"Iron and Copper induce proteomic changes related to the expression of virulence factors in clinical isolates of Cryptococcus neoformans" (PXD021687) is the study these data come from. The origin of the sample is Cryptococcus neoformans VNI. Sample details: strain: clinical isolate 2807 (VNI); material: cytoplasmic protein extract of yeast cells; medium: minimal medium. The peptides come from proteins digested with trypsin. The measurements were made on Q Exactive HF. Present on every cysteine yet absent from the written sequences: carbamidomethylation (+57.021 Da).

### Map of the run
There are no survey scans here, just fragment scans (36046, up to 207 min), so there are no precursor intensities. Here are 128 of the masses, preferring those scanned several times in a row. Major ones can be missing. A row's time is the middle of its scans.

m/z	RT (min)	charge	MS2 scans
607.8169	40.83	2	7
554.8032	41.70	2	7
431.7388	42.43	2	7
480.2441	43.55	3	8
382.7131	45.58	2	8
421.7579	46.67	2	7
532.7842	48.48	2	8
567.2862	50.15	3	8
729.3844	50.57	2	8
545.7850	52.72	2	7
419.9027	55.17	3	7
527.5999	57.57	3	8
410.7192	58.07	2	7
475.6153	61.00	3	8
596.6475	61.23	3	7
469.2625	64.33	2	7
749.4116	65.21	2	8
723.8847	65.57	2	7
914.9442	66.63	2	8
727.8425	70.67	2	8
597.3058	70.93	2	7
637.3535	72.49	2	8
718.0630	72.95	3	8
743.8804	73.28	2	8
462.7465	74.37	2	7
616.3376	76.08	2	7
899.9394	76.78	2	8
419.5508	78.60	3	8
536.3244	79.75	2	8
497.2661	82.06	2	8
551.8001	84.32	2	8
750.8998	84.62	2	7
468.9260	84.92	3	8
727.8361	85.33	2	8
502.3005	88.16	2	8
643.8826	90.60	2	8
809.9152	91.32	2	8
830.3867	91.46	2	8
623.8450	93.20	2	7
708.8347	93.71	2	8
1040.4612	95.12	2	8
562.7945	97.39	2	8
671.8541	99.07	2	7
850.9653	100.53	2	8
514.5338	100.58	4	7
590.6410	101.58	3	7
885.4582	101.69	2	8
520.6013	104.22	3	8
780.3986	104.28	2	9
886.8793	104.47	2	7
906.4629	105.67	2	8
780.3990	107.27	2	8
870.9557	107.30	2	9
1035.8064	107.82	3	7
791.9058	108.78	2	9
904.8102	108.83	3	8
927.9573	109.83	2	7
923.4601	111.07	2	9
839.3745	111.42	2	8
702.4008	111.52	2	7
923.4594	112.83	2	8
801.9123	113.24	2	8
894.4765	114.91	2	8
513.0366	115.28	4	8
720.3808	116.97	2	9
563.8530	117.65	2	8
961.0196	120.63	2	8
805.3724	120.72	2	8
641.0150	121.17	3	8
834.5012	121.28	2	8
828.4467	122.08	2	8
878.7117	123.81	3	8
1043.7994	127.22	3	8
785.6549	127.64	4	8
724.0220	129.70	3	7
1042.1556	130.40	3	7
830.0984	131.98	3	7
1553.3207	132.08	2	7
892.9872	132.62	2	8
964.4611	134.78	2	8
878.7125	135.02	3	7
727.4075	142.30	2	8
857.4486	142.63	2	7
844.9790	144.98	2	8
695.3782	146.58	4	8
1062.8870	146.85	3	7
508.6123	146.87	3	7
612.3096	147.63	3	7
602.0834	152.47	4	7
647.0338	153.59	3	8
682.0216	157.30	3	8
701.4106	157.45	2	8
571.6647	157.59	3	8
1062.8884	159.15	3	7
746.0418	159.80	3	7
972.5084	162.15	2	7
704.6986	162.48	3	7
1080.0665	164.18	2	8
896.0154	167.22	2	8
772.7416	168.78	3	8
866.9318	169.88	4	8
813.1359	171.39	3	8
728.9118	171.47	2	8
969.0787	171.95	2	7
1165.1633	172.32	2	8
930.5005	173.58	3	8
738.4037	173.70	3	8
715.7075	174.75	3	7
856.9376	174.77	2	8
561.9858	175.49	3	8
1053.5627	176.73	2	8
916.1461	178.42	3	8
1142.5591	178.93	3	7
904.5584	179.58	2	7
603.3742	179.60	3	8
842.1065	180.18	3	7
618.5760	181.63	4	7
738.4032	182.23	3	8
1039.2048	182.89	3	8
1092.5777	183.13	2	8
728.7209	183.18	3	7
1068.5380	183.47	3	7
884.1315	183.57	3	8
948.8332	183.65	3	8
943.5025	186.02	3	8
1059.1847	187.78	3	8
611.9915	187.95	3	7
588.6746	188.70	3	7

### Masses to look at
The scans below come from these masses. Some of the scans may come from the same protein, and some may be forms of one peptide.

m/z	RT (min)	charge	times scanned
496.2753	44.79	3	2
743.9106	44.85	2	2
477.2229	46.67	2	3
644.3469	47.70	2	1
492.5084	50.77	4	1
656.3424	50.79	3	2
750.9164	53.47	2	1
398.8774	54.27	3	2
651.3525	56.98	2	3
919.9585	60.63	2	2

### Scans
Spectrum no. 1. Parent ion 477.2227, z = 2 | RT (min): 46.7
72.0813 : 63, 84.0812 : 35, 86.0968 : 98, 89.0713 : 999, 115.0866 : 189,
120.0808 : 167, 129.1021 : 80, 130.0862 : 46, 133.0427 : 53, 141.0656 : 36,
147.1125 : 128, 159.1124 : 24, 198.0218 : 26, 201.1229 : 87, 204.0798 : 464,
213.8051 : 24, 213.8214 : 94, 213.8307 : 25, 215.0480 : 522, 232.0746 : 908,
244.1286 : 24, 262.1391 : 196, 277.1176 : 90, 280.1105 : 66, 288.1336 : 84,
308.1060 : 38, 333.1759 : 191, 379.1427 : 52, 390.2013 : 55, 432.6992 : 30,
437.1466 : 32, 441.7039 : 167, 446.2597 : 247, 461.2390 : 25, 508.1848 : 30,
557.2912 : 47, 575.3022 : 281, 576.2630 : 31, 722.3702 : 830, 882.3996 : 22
Fragment assignments:
- b2, 232.0746
- y6, 722.3702
- a2, 204.0798
- y5, 575.3022
- y4, 446.2597
- y2, 262.1391
- y3, 333.1759
- y7++, 441.7039
- Imm-F, 120.0808
- y1, 147.1125
- Imm-L/I, 86.0968
- int(FE), 277.1176
- y1-H2O, 129.1021
- int(CF-CO), 280.1105
- int(FEL), 390.2013
- Imm-C(cam), 133.0427
- b3, 379.1427
- y5-H2O, 557.2912
- y1-NH3, 130.0862
- int(CF), 308.1060
- Imm-K-NH3, 84.0812
- int(CFE), 437.1466
- y7-H2O++, 432.6992
- b4, 508.1848
- int(FELA), 461.2390
- y2-H2O, 244.1286
- y7, 882.3996
Shortlist: {"ACFELADK": "confident, 99%"}
From: Glucose and ribitol dehydrogenase (CNAG_00984, J9VLN0)

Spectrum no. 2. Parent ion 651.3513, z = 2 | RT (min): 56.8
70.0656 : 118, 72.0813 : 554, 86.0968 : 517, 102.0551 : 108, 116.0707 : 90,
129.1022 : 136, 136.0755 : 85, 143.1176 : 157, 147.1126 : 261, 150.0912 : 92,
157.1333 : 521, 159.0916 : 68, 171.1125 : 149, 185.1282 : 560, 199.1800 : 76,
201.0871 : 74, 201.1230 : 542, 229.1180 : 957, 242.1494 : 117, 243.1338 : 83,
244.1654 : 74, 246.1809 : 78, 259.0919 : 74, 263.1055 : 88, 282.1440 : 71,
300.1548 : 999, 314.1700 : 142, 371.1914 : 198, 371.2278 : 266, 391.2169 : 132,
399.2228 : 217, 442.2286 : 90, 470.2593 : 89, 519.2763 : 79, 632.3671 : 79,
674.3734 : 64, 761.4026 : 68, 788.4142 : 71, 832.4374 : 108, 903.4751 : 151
Fragment assignments:
- b3, 300.1548
- b2, 229.1180
- Imm-V, 72.0813
- a2, 201.1230
- Imm-L/I, 86.0968
- a4, 371.2278
- y1, 147.1126
- b4, 399.2228
- int(EIQ), 371.1914
- int(AV-CO), 143.1176
- y8, 903.4751
- int(AV), 171.1125
- int(AEI), 314.1700
- y1-H2O, 129.1022
- y3, 391.2169
- int(IQ), 242.1494
- y7, 832.4374
- Imm-E, 102.0551
- int(AEIQ), 442.2286
- b5, 470.2593
- int(EI), 243.1338
- y4, 519.2763
- int(EA), 201.0871
- b3-H2O, 282.1440
- y6, 761.4026
Shortlist: {"VEAVAAEIQTE[Methyl]K": "fairly confident, 90%"}
From: Glucose and ribitol dehydrogenase (CNAG_00984, J9VLN0)

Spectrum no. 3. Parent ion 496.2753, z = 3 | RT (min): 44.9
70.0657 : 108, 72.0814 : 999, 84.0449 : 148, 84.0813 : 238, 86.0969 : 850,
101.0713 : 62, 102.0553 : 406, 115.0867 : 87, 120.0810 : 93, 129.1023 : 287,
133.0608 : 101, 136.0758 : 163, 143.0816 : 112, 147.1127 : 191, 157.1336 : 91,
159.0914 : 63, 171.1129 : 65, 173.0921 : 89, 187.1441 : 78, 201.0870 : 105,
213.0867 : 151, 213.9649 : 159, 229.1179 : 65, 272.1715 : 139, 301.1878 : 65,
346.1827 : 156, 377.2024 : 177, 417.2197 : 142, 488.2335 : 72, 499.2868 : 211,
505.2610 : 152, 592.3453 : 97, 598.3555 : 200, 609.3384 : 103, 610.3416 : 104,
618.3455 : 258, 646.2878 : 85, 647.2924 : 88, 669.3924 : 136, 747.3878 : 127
Fragment assignments:
- Imm-V, 72.0814
- Imm-L/I, 86.0969
- Imm-E, 102.0553
- y1-H2O, 129.1023
- y5, 618.3455
- Imm-K-NH3, 84.0813
- b5, 499.2868
- b6, 598.3555
- y1, 147.1127
- y3, 377.2024
- y4, 505.2610
- Imm-E-H2O, 84.0449
- b7, 669.3924
- y6, 747.3878
- int(AA), 143.0816
- int(EA), 201.0870
- int(EA-CO), 173.0921
- int(AA-CO), 115.0867
- y4-NH3, 488.2335
- int(AV), 171.1129
- int(VE), 229.1179
- Imm-Q, 101.0713
Shortlist: {"AKVEAVAAEIQTEK": "confident, 99%"}
From: Glucose and ribitol dehydrogenase (CNAG_00984, J9VLN0)
Another precursor seems to contribute: KFIGYVEGGDAGNR (3+), giving y3 346.1827, y4 417.2197, b5 609.3384, y7 646.2878

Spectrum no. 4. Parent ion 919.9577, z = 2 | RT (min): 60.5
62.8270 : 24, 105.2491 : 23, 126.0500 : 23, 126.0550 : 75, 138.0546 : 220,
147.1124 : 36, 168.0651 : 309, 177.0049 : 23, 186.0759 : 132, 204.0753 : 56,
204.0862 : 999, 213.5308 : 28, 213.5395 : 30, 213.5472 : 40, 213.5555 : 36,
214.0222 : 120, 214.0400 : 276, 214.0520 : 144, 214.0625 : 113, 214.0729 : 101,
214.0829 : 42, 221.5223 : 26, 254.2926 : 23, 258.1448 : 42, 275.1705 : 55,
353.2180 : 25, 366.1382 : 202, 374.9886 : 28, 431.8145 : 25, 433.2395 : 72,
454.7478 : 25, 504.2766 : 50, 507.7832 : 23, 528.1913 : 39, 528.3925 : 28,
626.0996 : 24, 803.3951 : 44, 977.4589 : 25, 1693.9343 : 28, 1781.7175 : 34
Fragment assignments:
- y4, 433.2395
- y2, 275.1705
- y5, 504.2766
- y8, 803.3951
- y2-NH3, 258.1448
- y1, 147.1124
Shortlist: {"WSGNELHVLANNAGTQK": "fairly confident, 90%"}
From: Glucose and ribitol dehydrogenase (CNAG_00984, J9VLN0)

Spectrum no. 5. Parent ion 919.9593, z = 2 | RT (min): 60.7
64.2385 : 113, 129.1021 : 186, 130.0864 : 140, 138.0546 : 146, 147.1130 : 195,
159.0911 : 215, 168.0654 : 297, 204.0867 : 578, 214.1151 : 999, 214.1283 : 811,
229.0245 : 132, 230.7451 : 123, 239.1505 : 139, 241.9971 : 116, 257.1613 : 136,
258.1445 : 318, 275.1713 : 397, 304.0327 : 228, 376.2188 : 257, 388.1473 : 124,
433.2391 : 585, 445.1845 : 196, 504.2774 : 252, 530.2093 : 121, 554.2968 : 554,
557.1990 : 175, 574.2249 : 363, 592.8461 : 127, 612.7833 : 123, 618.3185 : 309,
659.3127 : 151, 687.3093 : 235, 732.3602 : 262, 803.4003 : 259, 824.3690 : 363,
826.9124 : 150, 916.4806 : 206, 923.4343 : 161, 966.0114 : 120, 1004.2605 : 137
Same precursor as scan 4 and at about the same time. Shared peaks include scan 4's y1, y2, y4, y5 and y8.
Fragment assignments:
- y4, 433.2391
- y2, 275.1713
- b5, 574.2249
- b7, 824.3690
- y2-NH3, 258.1445
- y6, 618.3185
- y7, 732.3602
- y8, 803.4003
- y3, 376.2188
- y5, 504.2774
- b6, 687.3093
- Imm-W, 159.0911
- y9, 916.4806
- b4, 445.1845
- y1, 147.1130
- y1-H2O, 129.1021
- b5-NH3, 557.1990
- b8, 923.4343
- b12-H2O++, 659.3127
- y16++, 826.9124
- y1-NH3, 130.0864
- y2-H2O, 257.1613
- int(SGNE), 388.1473
Shortlist: {"WSGNELHVLANNAGTQK": "confident, 99%"}
From: Glucose and ribitol dehydrogenase (CNAG_00984, J9VLN0)

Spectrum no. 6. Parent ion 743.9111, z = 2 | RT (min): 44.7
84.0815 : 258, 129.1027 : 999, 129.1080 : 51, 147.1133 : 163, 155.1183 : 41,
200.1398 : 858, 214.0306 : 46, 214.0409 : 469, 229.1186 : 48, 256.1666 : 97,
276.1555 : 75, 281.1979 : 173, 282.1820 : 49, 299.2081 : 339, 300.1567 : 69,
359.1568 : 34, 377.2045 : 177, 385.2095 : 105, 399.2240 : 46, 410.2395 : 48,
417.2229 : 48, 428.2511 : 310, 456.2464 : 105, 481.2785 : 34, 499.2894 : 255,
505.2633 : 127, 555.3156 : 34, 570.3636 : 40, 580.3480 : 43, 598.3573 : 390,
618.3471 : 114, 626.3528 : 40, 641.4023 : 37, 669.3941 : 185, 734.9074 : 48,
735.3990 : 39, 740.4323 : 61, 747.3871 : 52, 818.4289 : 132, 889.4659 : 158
The same neutral mass as scan 3, in a different charge state and at about the same time. Recurring here: that scan's b5, b6, b7, y1, y3, y4, y5 and y6.
Fragment assignments:
- y1-H2O, 129.1027
- b2, 200.1398
- b6, 598.3573
- b3, 299.2081
- b4, 428.2511
- Imm-K-NH3, 84.0815
- b5, 499.2894
- b7, 669.3941
- y3, 377.2045
- b3-H2O, 281.1979
- y1, 147.1133
- y8, 889.4659
- y7, 818.4289
- y4, 505.2633
- y5, 618.3471
- int(AAEI), 385.2095
- y2, 276.1555
- int(VEA), 300.1567
- b8, 740.4323
- y6, 747.3871
- b3-NH3, 282.1820
- int(VE), 229.1186
- b4-H2O, 410.2395
- precursor-H2O++, 734.9074
- int(VEAV), 399.2240
- b6-H2O, 580.3480
- a6, 570.3636
- precursor-NH3++, 735.3990
- a7, 641.4023
- int(QTE), 359.1568
- b5-H2O, 481.2785
Shortlist: {"AKVEAVAAEIQTEK": "confident, 99%"}
From: Glucose and ribitol dehydrogenase (CNAG_00984, J9VLN0)

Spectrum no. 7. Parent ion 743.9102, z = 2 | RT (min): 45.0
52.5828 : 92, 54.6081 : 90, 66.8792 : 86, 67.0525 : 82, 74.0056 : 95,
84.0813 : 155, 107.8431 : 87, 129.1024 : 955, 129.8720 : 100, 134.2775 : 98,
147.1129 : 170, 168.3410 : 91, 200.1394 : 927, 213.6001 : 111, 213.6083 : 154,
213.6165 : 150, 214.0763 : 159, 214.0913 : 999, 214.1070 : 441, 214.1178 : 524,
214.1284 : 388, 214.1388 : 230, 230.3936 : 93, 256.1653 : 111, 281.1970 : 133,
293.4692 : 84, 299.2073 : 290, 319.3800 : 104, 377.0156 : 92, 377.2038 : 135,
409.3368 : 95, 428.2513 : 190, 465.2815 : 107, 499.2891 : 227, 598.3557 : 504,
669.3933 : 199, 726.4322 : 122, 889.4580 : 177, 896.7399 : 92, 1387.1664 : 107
The same neutral mass as scan 3, in a different charge state and at about the same time. Recurring here: scan 3's b5, b6, b7, y1 and y3.
Fragment assignments:
- y1-H2O, 129.1024
- b2, 200.1394
- b6, 598.3557
- b3, 299.2073
- b5, 499.2891
- b7, 669.3933
- b4, 428.2513
- y8, 889.4580
- y1, 147.1129
- Imm-K-NH3, 84.0813
- y3, 377.2038
- b3-H2O, 281.1970
Shortlist: {"AKVEAVAAEIQTEK": "confident, 99%"}
From: Glucose and ribitol dehydrogenase (CNAG_00984, J9VLN0)

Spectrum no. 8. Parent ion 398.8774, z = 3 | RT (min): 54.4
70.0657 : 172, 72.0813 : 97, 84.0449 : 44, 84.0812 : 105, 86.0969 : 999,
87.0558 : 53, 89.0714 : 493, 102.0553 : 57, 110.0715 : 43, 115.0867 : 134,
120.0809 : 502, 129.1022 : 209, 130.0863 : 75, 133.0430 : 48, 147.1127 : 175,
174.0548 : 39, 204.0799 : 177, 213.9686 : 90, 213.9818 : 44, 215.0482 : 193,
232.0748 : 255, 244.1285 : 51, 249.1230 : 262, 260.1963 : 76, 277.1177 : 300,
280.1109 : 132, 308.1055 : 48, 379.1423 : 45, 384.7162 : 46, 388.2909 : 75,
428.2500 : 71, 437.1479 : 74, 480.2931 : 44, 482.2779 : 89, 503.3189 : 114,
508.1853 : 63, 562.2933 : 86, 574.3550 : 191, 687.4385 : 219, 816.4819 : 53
Compared with scan 1, the neutral mass is about 241.18 Da heavier. The peaks in common include scan 1's b2, b3, b4 and y1. Moved by the same mass, divided by the ion's charge: that scan's y2 to 503.3189 (y4 here), y3 to 574.3550 (y5 here), y4 to 687.4385 (y6 here), y5 to 816.4819 (y7 here), y7++ to 562.2933 (y9++ here).
Fragment assignments:
- Imm-L/I, 86.0969
- Imm-F, 120.0809
- int(FE), 277.1177
- int(FE-CO), 249.1230
- b2, 232.0748
- y6, 687.4385
- y1-H2O, 129.1022
- y5, 574.3550
- a2, 204.0799
- y1, 147.1127
- int(CF-CO), 280.1109
- y4, 503.3189
- Imm-K-NH3, 84.0812
- y8++, 482.2779
- y9++, 562.2933
- y2, 260.1963
- y3, 388.2909
- y1-NH3, 130.0863
- int(CFE), 437.1479
- int(LADK), 428.2500
- b4, 508.1853
- Imm-E, 102.0553
- y7, 816.4819
- int(DK), 244.1285
- int(CF), 308.1055
- Imm-C(cam), 133.0430
- b3, 379.1423
- Imm-E-H2O, 84.0449
Shortlist: {"ACFELADKIK": "confident, 99%"}
From: Glucose and ribitol dehydrogenase (CNAG_00984, J9VLN0)

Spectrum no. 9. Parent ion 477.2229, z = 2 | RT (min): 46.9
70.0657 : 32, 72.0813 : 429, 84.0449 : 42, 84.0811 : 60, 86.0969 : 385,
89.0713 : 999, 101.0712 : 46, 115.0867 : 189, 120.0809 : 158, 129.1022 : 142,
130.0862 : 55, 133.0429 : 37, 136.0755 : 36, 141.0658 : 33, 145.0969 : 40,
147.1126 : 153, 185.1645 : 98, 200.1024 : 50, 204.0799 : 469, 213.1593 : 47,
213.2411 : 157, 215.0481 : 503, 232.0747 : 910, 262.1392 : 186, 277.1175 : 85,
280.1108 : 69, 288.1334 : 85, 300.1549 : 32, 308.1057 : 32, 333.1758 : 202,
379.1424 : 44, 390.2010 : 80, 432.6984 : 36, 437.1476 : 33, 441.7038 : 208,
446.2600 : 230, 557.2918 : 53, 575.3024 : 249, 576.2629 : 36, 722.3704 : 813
Same precursor as scan 1 and at about the same time. Shared peaks include scan 1's b3, y1, y2, y3, y4, y5, y6 and y7++.
Fragment assignments:
- b2, 232.0747
- y6, 722.3704
- a2, 204.0799
- Imm-L/I, 86.0969
- y5, 575.3024
- y4, 446.2600
- y7++, 441.7038
- y3, 333.1758
- y2, 262.1392
- Imm-F, 120.0809
- y1, 147.1126
- y1-H2O, 129.1022
- int(FE), 277.1175
- int(FEL), 390.2010
- int(CF-CO), 280.1108
- Imm-K-NH3, 84.0811
- y1-NH3, 130.0862
- y5-H2O, 557.2918
- b3, 379.1424
- Imm-E-H2O, 84.0449
- Imm-C(cam), 133.0429
- y7-H2O++, 432.6984
- int(CFE), 437.1476
- int(LAD), 300.1549
- int(CF), 308.1057
Shortlist: {"ACFELADK": "confident, 99%"}
From: Glucose and ribitol dehydrogenase (CNAG_00984, J9VLN0)

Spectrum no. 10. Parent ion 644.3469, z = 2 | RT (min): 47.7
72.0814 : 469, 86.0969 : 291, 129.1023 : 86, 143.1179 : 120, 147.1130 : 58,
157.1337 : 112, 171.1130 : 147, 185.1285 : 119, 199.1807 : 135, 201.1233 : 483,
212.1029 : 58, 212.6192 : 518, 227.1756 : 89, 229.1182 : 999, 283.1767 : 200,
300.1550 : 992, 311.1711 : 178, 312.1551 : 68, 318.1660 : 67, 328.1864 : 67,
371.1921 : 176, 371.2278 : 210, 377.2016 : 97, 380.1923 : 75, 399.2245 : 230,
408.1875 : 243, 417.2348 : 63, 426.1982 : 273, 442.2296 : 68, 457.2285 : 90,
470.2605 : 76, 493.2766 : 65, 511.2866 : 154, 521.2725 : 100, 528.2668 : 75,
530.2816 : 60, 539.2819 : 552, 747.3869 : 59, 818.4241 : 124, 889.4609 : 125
Compared with scan 2, the neutral mass is about 14.01 Da lighter. The peaks in common include scan 2's b2, b3, b4, b5 and y1. Moved by the same mass: scan 2's y3 to 377.2016, y6 to 747.3869, y7 to 818.4241, y8 to 889.4609.
Fragment assignments:
- b2, 229.1182
- b3, 300.1550
- a2, 201.1233
- Imm-V, 72.0814
- Imm-L/I, 86.0969
- b4, 399.2245
- a4, 371.2278
- int(EIQ), 371.1921
- int(AV), 171.1130
- y8, 889.4609
- y7, 818.4241
- int(AV-CO), 143.1179
- y3, 377.2016
- y1-H2O, 129.1023
- b5, 470.2605
- int(AEIQ), 442.2296
- y10++, 530.2816
- y6, 747.3869
- y1, 147.1130
Shortlist: {"VEAVAAEIQTEK": "fairly confident, 90%"}
From: Glucose and ribitol dehydrogenase (CNAG_00984, J9VLN0)

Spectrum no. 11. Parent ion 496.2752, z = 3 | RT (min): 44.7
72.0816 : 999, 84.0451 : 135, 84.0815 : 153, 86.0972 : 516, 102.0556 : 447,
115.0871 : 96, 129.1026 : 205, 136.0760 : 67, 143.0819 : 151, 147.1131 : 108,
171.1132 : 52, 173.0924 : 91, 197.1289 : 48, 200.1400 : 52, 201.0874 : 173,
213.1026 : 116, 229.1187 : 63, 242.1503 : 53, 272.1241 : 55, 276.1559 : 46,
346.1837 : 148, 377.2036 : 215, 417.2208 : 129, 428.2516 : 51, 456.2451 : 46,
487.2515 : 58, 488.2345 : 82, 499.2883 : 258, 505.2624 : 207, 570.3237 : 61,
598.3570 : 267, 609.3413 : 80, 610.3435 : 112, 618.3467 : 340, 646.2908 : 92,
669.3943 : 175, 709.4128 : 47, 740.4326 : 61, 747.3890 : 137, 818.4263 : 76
Same precursor as scan 3 and at about the same time. The peaks in common include that scan's b5, b6, b7, y1, y3, y4, y5 and y6.
Fragment assignments:
- Imm-V, 72.0816
- Imm-L/I, 86.0972
- Imm-E, 102.0556
- y5, 618.3467
- b6, 598.3570
- b5, 499.2883
- y3, 377.2036
- y4, 505.2624
- y1-H2O, 129.1026
- b7, 669.3943
- int(EA), 201.0874
- Imm-K-NH3, 84.0815
- int(AA), 143.0819
- y6, 747.3890
- Imm-E-H2O, 84.0451
- y1, 147.1131
- int(AA-CO), 115.0871
- int(EA-CO), 173.0924
- y4-NH3, 488.2345
- y7, 818.4263
- int(VE), 229.1187
- b8, 740.4326
- y4-H2O, 487.2515
- int(AAE), 272.1241
- int(IQ), 242.1503
- b2, 200.1400
- int(AV), 171.1132
- b4, 428.2516
- y2, 276.1559
Shortlist: {"AKVEAVAAEIQTEK": "confident, 99%"}
From: Glucose and ribitol dehydrogenase (CNAG_00984, J9VLN0)
Another precursor seems to contribute: KFIGYVEGGDAGNR (3+), giving y3 346.1837, y4 417.2208, b5 609.3413, y7 646.2908

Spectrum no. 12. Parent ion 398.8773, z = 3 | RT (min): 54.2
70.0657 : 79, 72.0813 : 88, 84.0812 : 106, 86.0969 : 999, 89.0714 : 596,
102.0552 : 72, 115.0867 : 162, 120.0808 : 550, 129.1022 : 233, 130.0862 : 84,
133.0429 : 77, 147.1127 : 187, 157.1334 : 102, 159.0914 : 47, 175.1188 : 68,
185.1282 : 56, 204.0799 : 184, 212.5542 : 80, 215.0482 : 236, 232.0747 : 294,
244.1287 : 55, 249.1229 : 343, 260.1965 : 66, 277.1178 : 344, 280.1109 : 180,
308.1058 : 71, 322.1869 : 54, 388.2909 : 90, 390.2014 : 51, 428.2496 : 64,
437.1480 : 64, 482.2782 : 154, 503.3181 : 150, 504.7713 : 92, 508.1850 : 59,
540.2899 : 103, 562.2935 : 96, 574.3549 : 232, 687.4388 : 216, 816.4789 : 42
Same precursor as scan 8 and at about the same time. Recurring here: that scan's y2, y3, y4, y5, y6, y7, y8++ and y9++.
Fragment assignments:
- Imm-L/I, 86.0969
- Imm-F, 120.0808
- int(FE), 277.1178
- int(FE-CO), 249.1229
- b2, 232.0747
- y1-H2O, 129.1022
- y5, 574.3549
- y6, 687.4388
- y1, 147.1127
- a2, 204.0799
- int(CF-CO), 280.1109
- y8++, 482.2782
- y4, 503.3181
- Imm-K-NH3, 84.0812
- int(LA-CO), 157.1334
- y9++, 562.2935
- y3, 388.2909
- y1-NH3, 130.0862
- Imm-C(cam), 133.0429
- Imm-E, 102.0552
- int(CF), 308.1058
- y2, 260.1965
- int(CFE), 437.1480
- int(LADK), 428.2496
- b4, 508.1850
- int(LA), 185.1282
- int(DK), 244.1287
- int(FEL), 390.2014
- y7, 816.4789
Shortlist: {"ACFELADKIK": "confident, 99%"}
From: Glucose and ribitol dehydrogenase (CNAG_00984, J9VLN0)

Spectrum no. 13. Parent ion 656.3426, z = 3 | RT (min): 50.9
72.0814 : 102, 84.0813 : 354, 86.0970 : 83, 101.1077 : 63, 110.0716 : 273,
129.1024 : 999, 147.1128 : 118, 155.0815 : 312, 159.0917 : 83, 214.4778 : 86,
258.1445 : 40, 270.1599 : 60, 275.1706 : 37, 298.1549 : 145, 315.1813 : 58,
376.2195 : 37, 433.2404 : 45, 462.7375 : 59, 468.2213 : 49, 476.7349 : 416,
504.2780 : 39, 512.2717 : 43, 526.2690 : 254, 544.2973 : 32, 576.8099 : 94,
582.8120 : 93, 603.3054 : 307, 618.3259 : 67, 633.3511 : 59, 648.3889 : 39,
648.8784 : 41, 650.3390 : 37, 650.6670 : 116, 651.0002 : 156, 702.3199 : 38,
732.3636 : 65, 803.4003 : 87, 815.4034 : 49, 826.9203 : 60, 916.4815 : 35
Against scan 5, this peptide measures about 128.10 Da heavier. Recurring here: that scan's y3, y4, y5, y6, y7, y8, y9 and y16++. Shifted by that mass: that scan's b5 to 702.3199 (b6 here), b6 to 815.4034 (b7 here).
Fragment assignments:
- y1-H2O, 129.1024
- b8++, 476.7349
- Imm-K-NH3, 84.0813
- Imm-H, 110.0716
- b9++, 526.2690
- precursor-NH3+++ M+1, 651.0002
- b2-NH3, 298.1549
- y1, 147.1128
- precursor-NH3+++, 650.6670
- Imm-V, 72.0814
- y11++, 576.8099
- b10++, 582.8120
- y8, 803.4003
- Imm-L/I, 86.0970
- Imm-W, 159.0917
- y6, 618.3259
- y7, 732.3636
- a1, 101.1077
- y16++, 826.9203
- y12++, 633.3511
- b2, 315.1813
- b8-NH3++, 468.2213
- b7, 815.4034
- y4, 433.2404
- y2-NH3, 258.1445
- y5, 504.2780
- b6, 702.3199
- y2, 275.1706
- y3, 376.2195
- precursor-H2O+++, 650.3390
- y9, 916.4815
Shortlist: {"KWSGNELHVLANNAGTQK": "confident, 99%"}
From: Glucose and ribitol dehydrogenase (CNAG_00984, J9VLN0)

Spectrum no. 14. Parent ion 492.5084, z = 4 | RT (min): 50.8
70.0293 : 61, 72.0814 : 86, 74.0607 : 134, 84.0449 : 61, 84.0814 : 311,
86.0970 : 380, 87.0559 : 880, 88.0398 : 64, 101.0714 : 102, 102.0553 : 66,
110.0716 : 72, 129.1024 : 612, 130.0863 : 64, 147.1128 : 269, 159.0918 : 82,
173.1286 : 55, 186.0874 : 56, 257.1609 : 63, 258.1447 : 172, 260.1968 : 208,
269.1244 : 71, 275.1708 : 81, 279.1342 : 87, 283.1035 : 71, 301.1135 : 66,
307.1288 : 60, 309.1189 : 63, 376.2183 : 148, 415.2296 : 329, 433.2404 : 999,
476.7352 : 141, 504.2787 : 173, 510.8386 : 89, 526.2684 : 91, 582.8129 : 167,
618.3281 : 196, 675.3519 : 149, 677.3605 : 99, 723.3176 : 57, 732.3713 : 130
Same neutral mass as scan 13, at another charge and at about the same time. Recurring here: scan 13's b10++, y1, y2, y3, y4, y5, y6 and y7.
Fragment assignments:
- y4, 433.2404
- Imm-N, 87.0559
- y1-H2O, 129.1024
- Imm-L/I, 86.0970
- y4-H2O, 415.2296
- Imm-K-NH3, 84.0814
- y1, 147.1128
- y6, 618.3281
- y5, 504.2787
- y2-NH3, 258.1447
- b10++, 582.8129
- b12++, 675.3519
- y3, 376.2183
- b8++, 476.7352
- y1++, 74.0607
- y7, 732.3713
- Imm-Q, 101.0714
- b9++, 526.2684
- Imm-V, 72.0814
- Imm-W, 159.0918
- y2, 275.1708
- Imm-H, 110.0716
- int(GNE-H2O), 283.1035
- Imm-E, 102.0553
- int(GNE), 301.1135
- y1-NH3, 130.0863
- y2-H2O, 257.1609
- Imm-E-H2O, 84.0449
- int(AN), 186.0874
Shortlist: {"KWSGNELHVLANNAGTQK": "confident, 99%"}
From: Glucose and ribitol dehydrogenase (CNAG_00984, J9VLN0)

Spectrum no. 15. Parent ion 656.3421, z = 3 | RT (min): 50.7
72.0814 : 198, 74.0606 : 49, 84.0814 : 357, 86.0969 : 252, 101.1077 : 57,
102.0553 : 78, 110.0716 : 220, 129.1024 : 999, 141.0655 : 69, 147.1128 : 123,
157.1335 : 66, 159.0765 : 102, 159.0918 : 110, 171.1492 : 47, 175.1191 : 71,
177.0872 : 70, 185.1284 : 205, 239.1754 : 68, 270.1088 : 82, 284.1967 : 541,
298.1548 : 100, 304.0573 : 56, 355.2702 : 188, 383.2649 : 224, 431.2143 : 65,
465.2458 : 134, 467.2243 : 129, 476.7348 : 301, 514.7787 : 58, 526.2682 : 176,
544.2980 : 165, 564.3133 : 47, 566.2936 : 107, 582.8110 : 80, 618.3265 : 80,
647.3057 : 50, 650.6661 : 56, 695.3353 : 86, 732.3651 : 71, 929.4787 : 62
The same neutral mass as scan 14, in a different charge state and at about the same time. The peaks in common include that scan's b8++, b9++, b10++, y1, y1++, y6 and y7.
Fragment assignments:
- y1-H2O, 129.1024
- int(VLA), 284.1967
- Imm-K-NH3, 84.0814
- b8++, 476.7348
- Imm-L/I, 86.0969
- Imm-H, 110.0716
- Imm-V, 72.0814
- b9++, 526.2682
- y1, 147.1128
- Imm-W, 159.0918
- b2-NH3, 298.1548
- b10++, 582.8110
- y6, 618.3265
- Imm-E, 102.0553
- y7, 732.3651
- a1, 101.1077
- precursor-NH3+++, 650.6661
- y1++, 74.0606
Shortlist: {"KWSGNELHVLANNAGTQK": "fairly confident, 90%"}
From: Glucose and ribitol dehydrogenase (CNAG_00984, J9VLN0)

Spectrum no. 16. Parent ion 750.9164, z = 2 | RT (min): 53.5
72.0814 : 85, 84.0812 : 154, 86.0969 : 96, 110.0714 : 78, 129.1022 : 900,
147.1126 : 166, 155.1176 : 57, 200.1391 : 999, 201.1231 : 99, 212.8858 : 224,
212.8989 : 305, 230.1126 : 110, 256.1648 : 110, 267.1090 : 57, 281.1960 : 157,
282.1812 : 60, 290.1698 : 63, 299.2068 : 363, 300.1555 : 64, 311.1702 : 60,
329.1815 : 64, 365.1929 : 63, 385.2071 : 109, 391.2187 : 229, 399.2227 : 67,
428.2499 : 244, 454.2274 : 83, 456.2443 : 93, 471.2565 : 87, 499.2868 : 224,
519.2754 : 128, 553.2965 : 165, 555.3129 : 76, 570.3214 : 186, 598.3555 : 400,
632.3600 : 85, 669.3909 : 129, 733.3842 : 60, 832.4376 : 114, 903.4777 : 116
Relative to scan 6, the neutral mass is about 14.01 Da heavier. The peaks in common include that scan's b2, b3, b4, b5, b6, b7 and y1. Shifted by that mass: that scan's y2 to 290.1698, y3 to 391.2187, y4 to 519.2754, y5 to 632.3600, y7 to 832.4376.
Fragment assignments:
- b2, 200.1391
- y1-H2O, 129.1022
- b6, 598.3555
- b3, 299.2068
- b4, 428.2499
- y3, 391.2187
- b5, 499.2868
- y1, 147.1126
- b3-H2O, 281.1960
- Imm-K-NH3, 84.0812
- b7, 669.3909
- y4, 519.2754
- y8, 903.4777
- y7, 832.4376
- int(QT), 230.1126
- int(AAEI), 385.2071
- Imm-L/I, 86.0969
- Imm-V, 72.0814
- y5, 632.3600
- int(VEAV), 399.2227
- int(VEA), 300.1555
- y2, 290.1698
- b3-NH3, 282.1812
Shortlist: {"AKVEAVAAEIQTE[Methyl]K": "fairly confident, 90%"}
From: Glucose and ribitol dehydrogenase (CNAG_00984, J9VLN0)

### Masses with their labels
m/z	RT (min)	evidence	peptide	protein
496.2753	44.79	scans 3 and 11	AKVEAVAAEIQTEK	Glucose and ribitol dehydrogenase (J9VLN0)
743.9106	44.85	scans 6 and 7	AKVEAVAAEIQTEK	Glucose and ribitol dehydrogenase (J9VLN0)
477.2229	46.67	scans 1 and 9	ACFELADK	Glucose and ribitol dehydrogenase (J9VLN0)
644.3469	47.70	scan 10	VEAVAAEIQTEK	Glucose and ribitol dehydrogenase (J9VLN0)
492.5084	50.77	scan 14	KWSGNELHVLANNAGTQK	Glucose and ribitol dehydrogenase (J9VLN0)
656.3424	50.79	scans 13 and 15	KWSGNELHVLANNAGTQK	Glucose and ribitol dehydrogenase (J9VLN0)
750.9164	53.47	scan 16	AKVEAVAAEIQTE[Methyl]K	Glucose and ribitol dehydrogenase (J9VLN0)
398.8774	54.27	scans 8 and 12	ACFELADKIK	Glucose and ribitol dehydrogenase (J9VLN0)
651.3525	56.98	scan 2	VEAVAAEIQTE[Methyl]K	Glucose and ribitol dehydrogenase (J9VLN0)
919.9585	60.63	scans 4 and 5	WSGNELHVLANNAGTQK	Glucose and ribitol dehydrogenase (J9VLN0)

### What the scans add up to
- Scans 1, 2, 3, 4, 5, 6, 7, 8, 9, 10, 11, 12, 13, 14, 15 and 16: 6 peptides of Glucose and ribitol dehydrogenase (CNAG_00984, J9VLN0). These scans cover residues 111-152 of its 305 residues.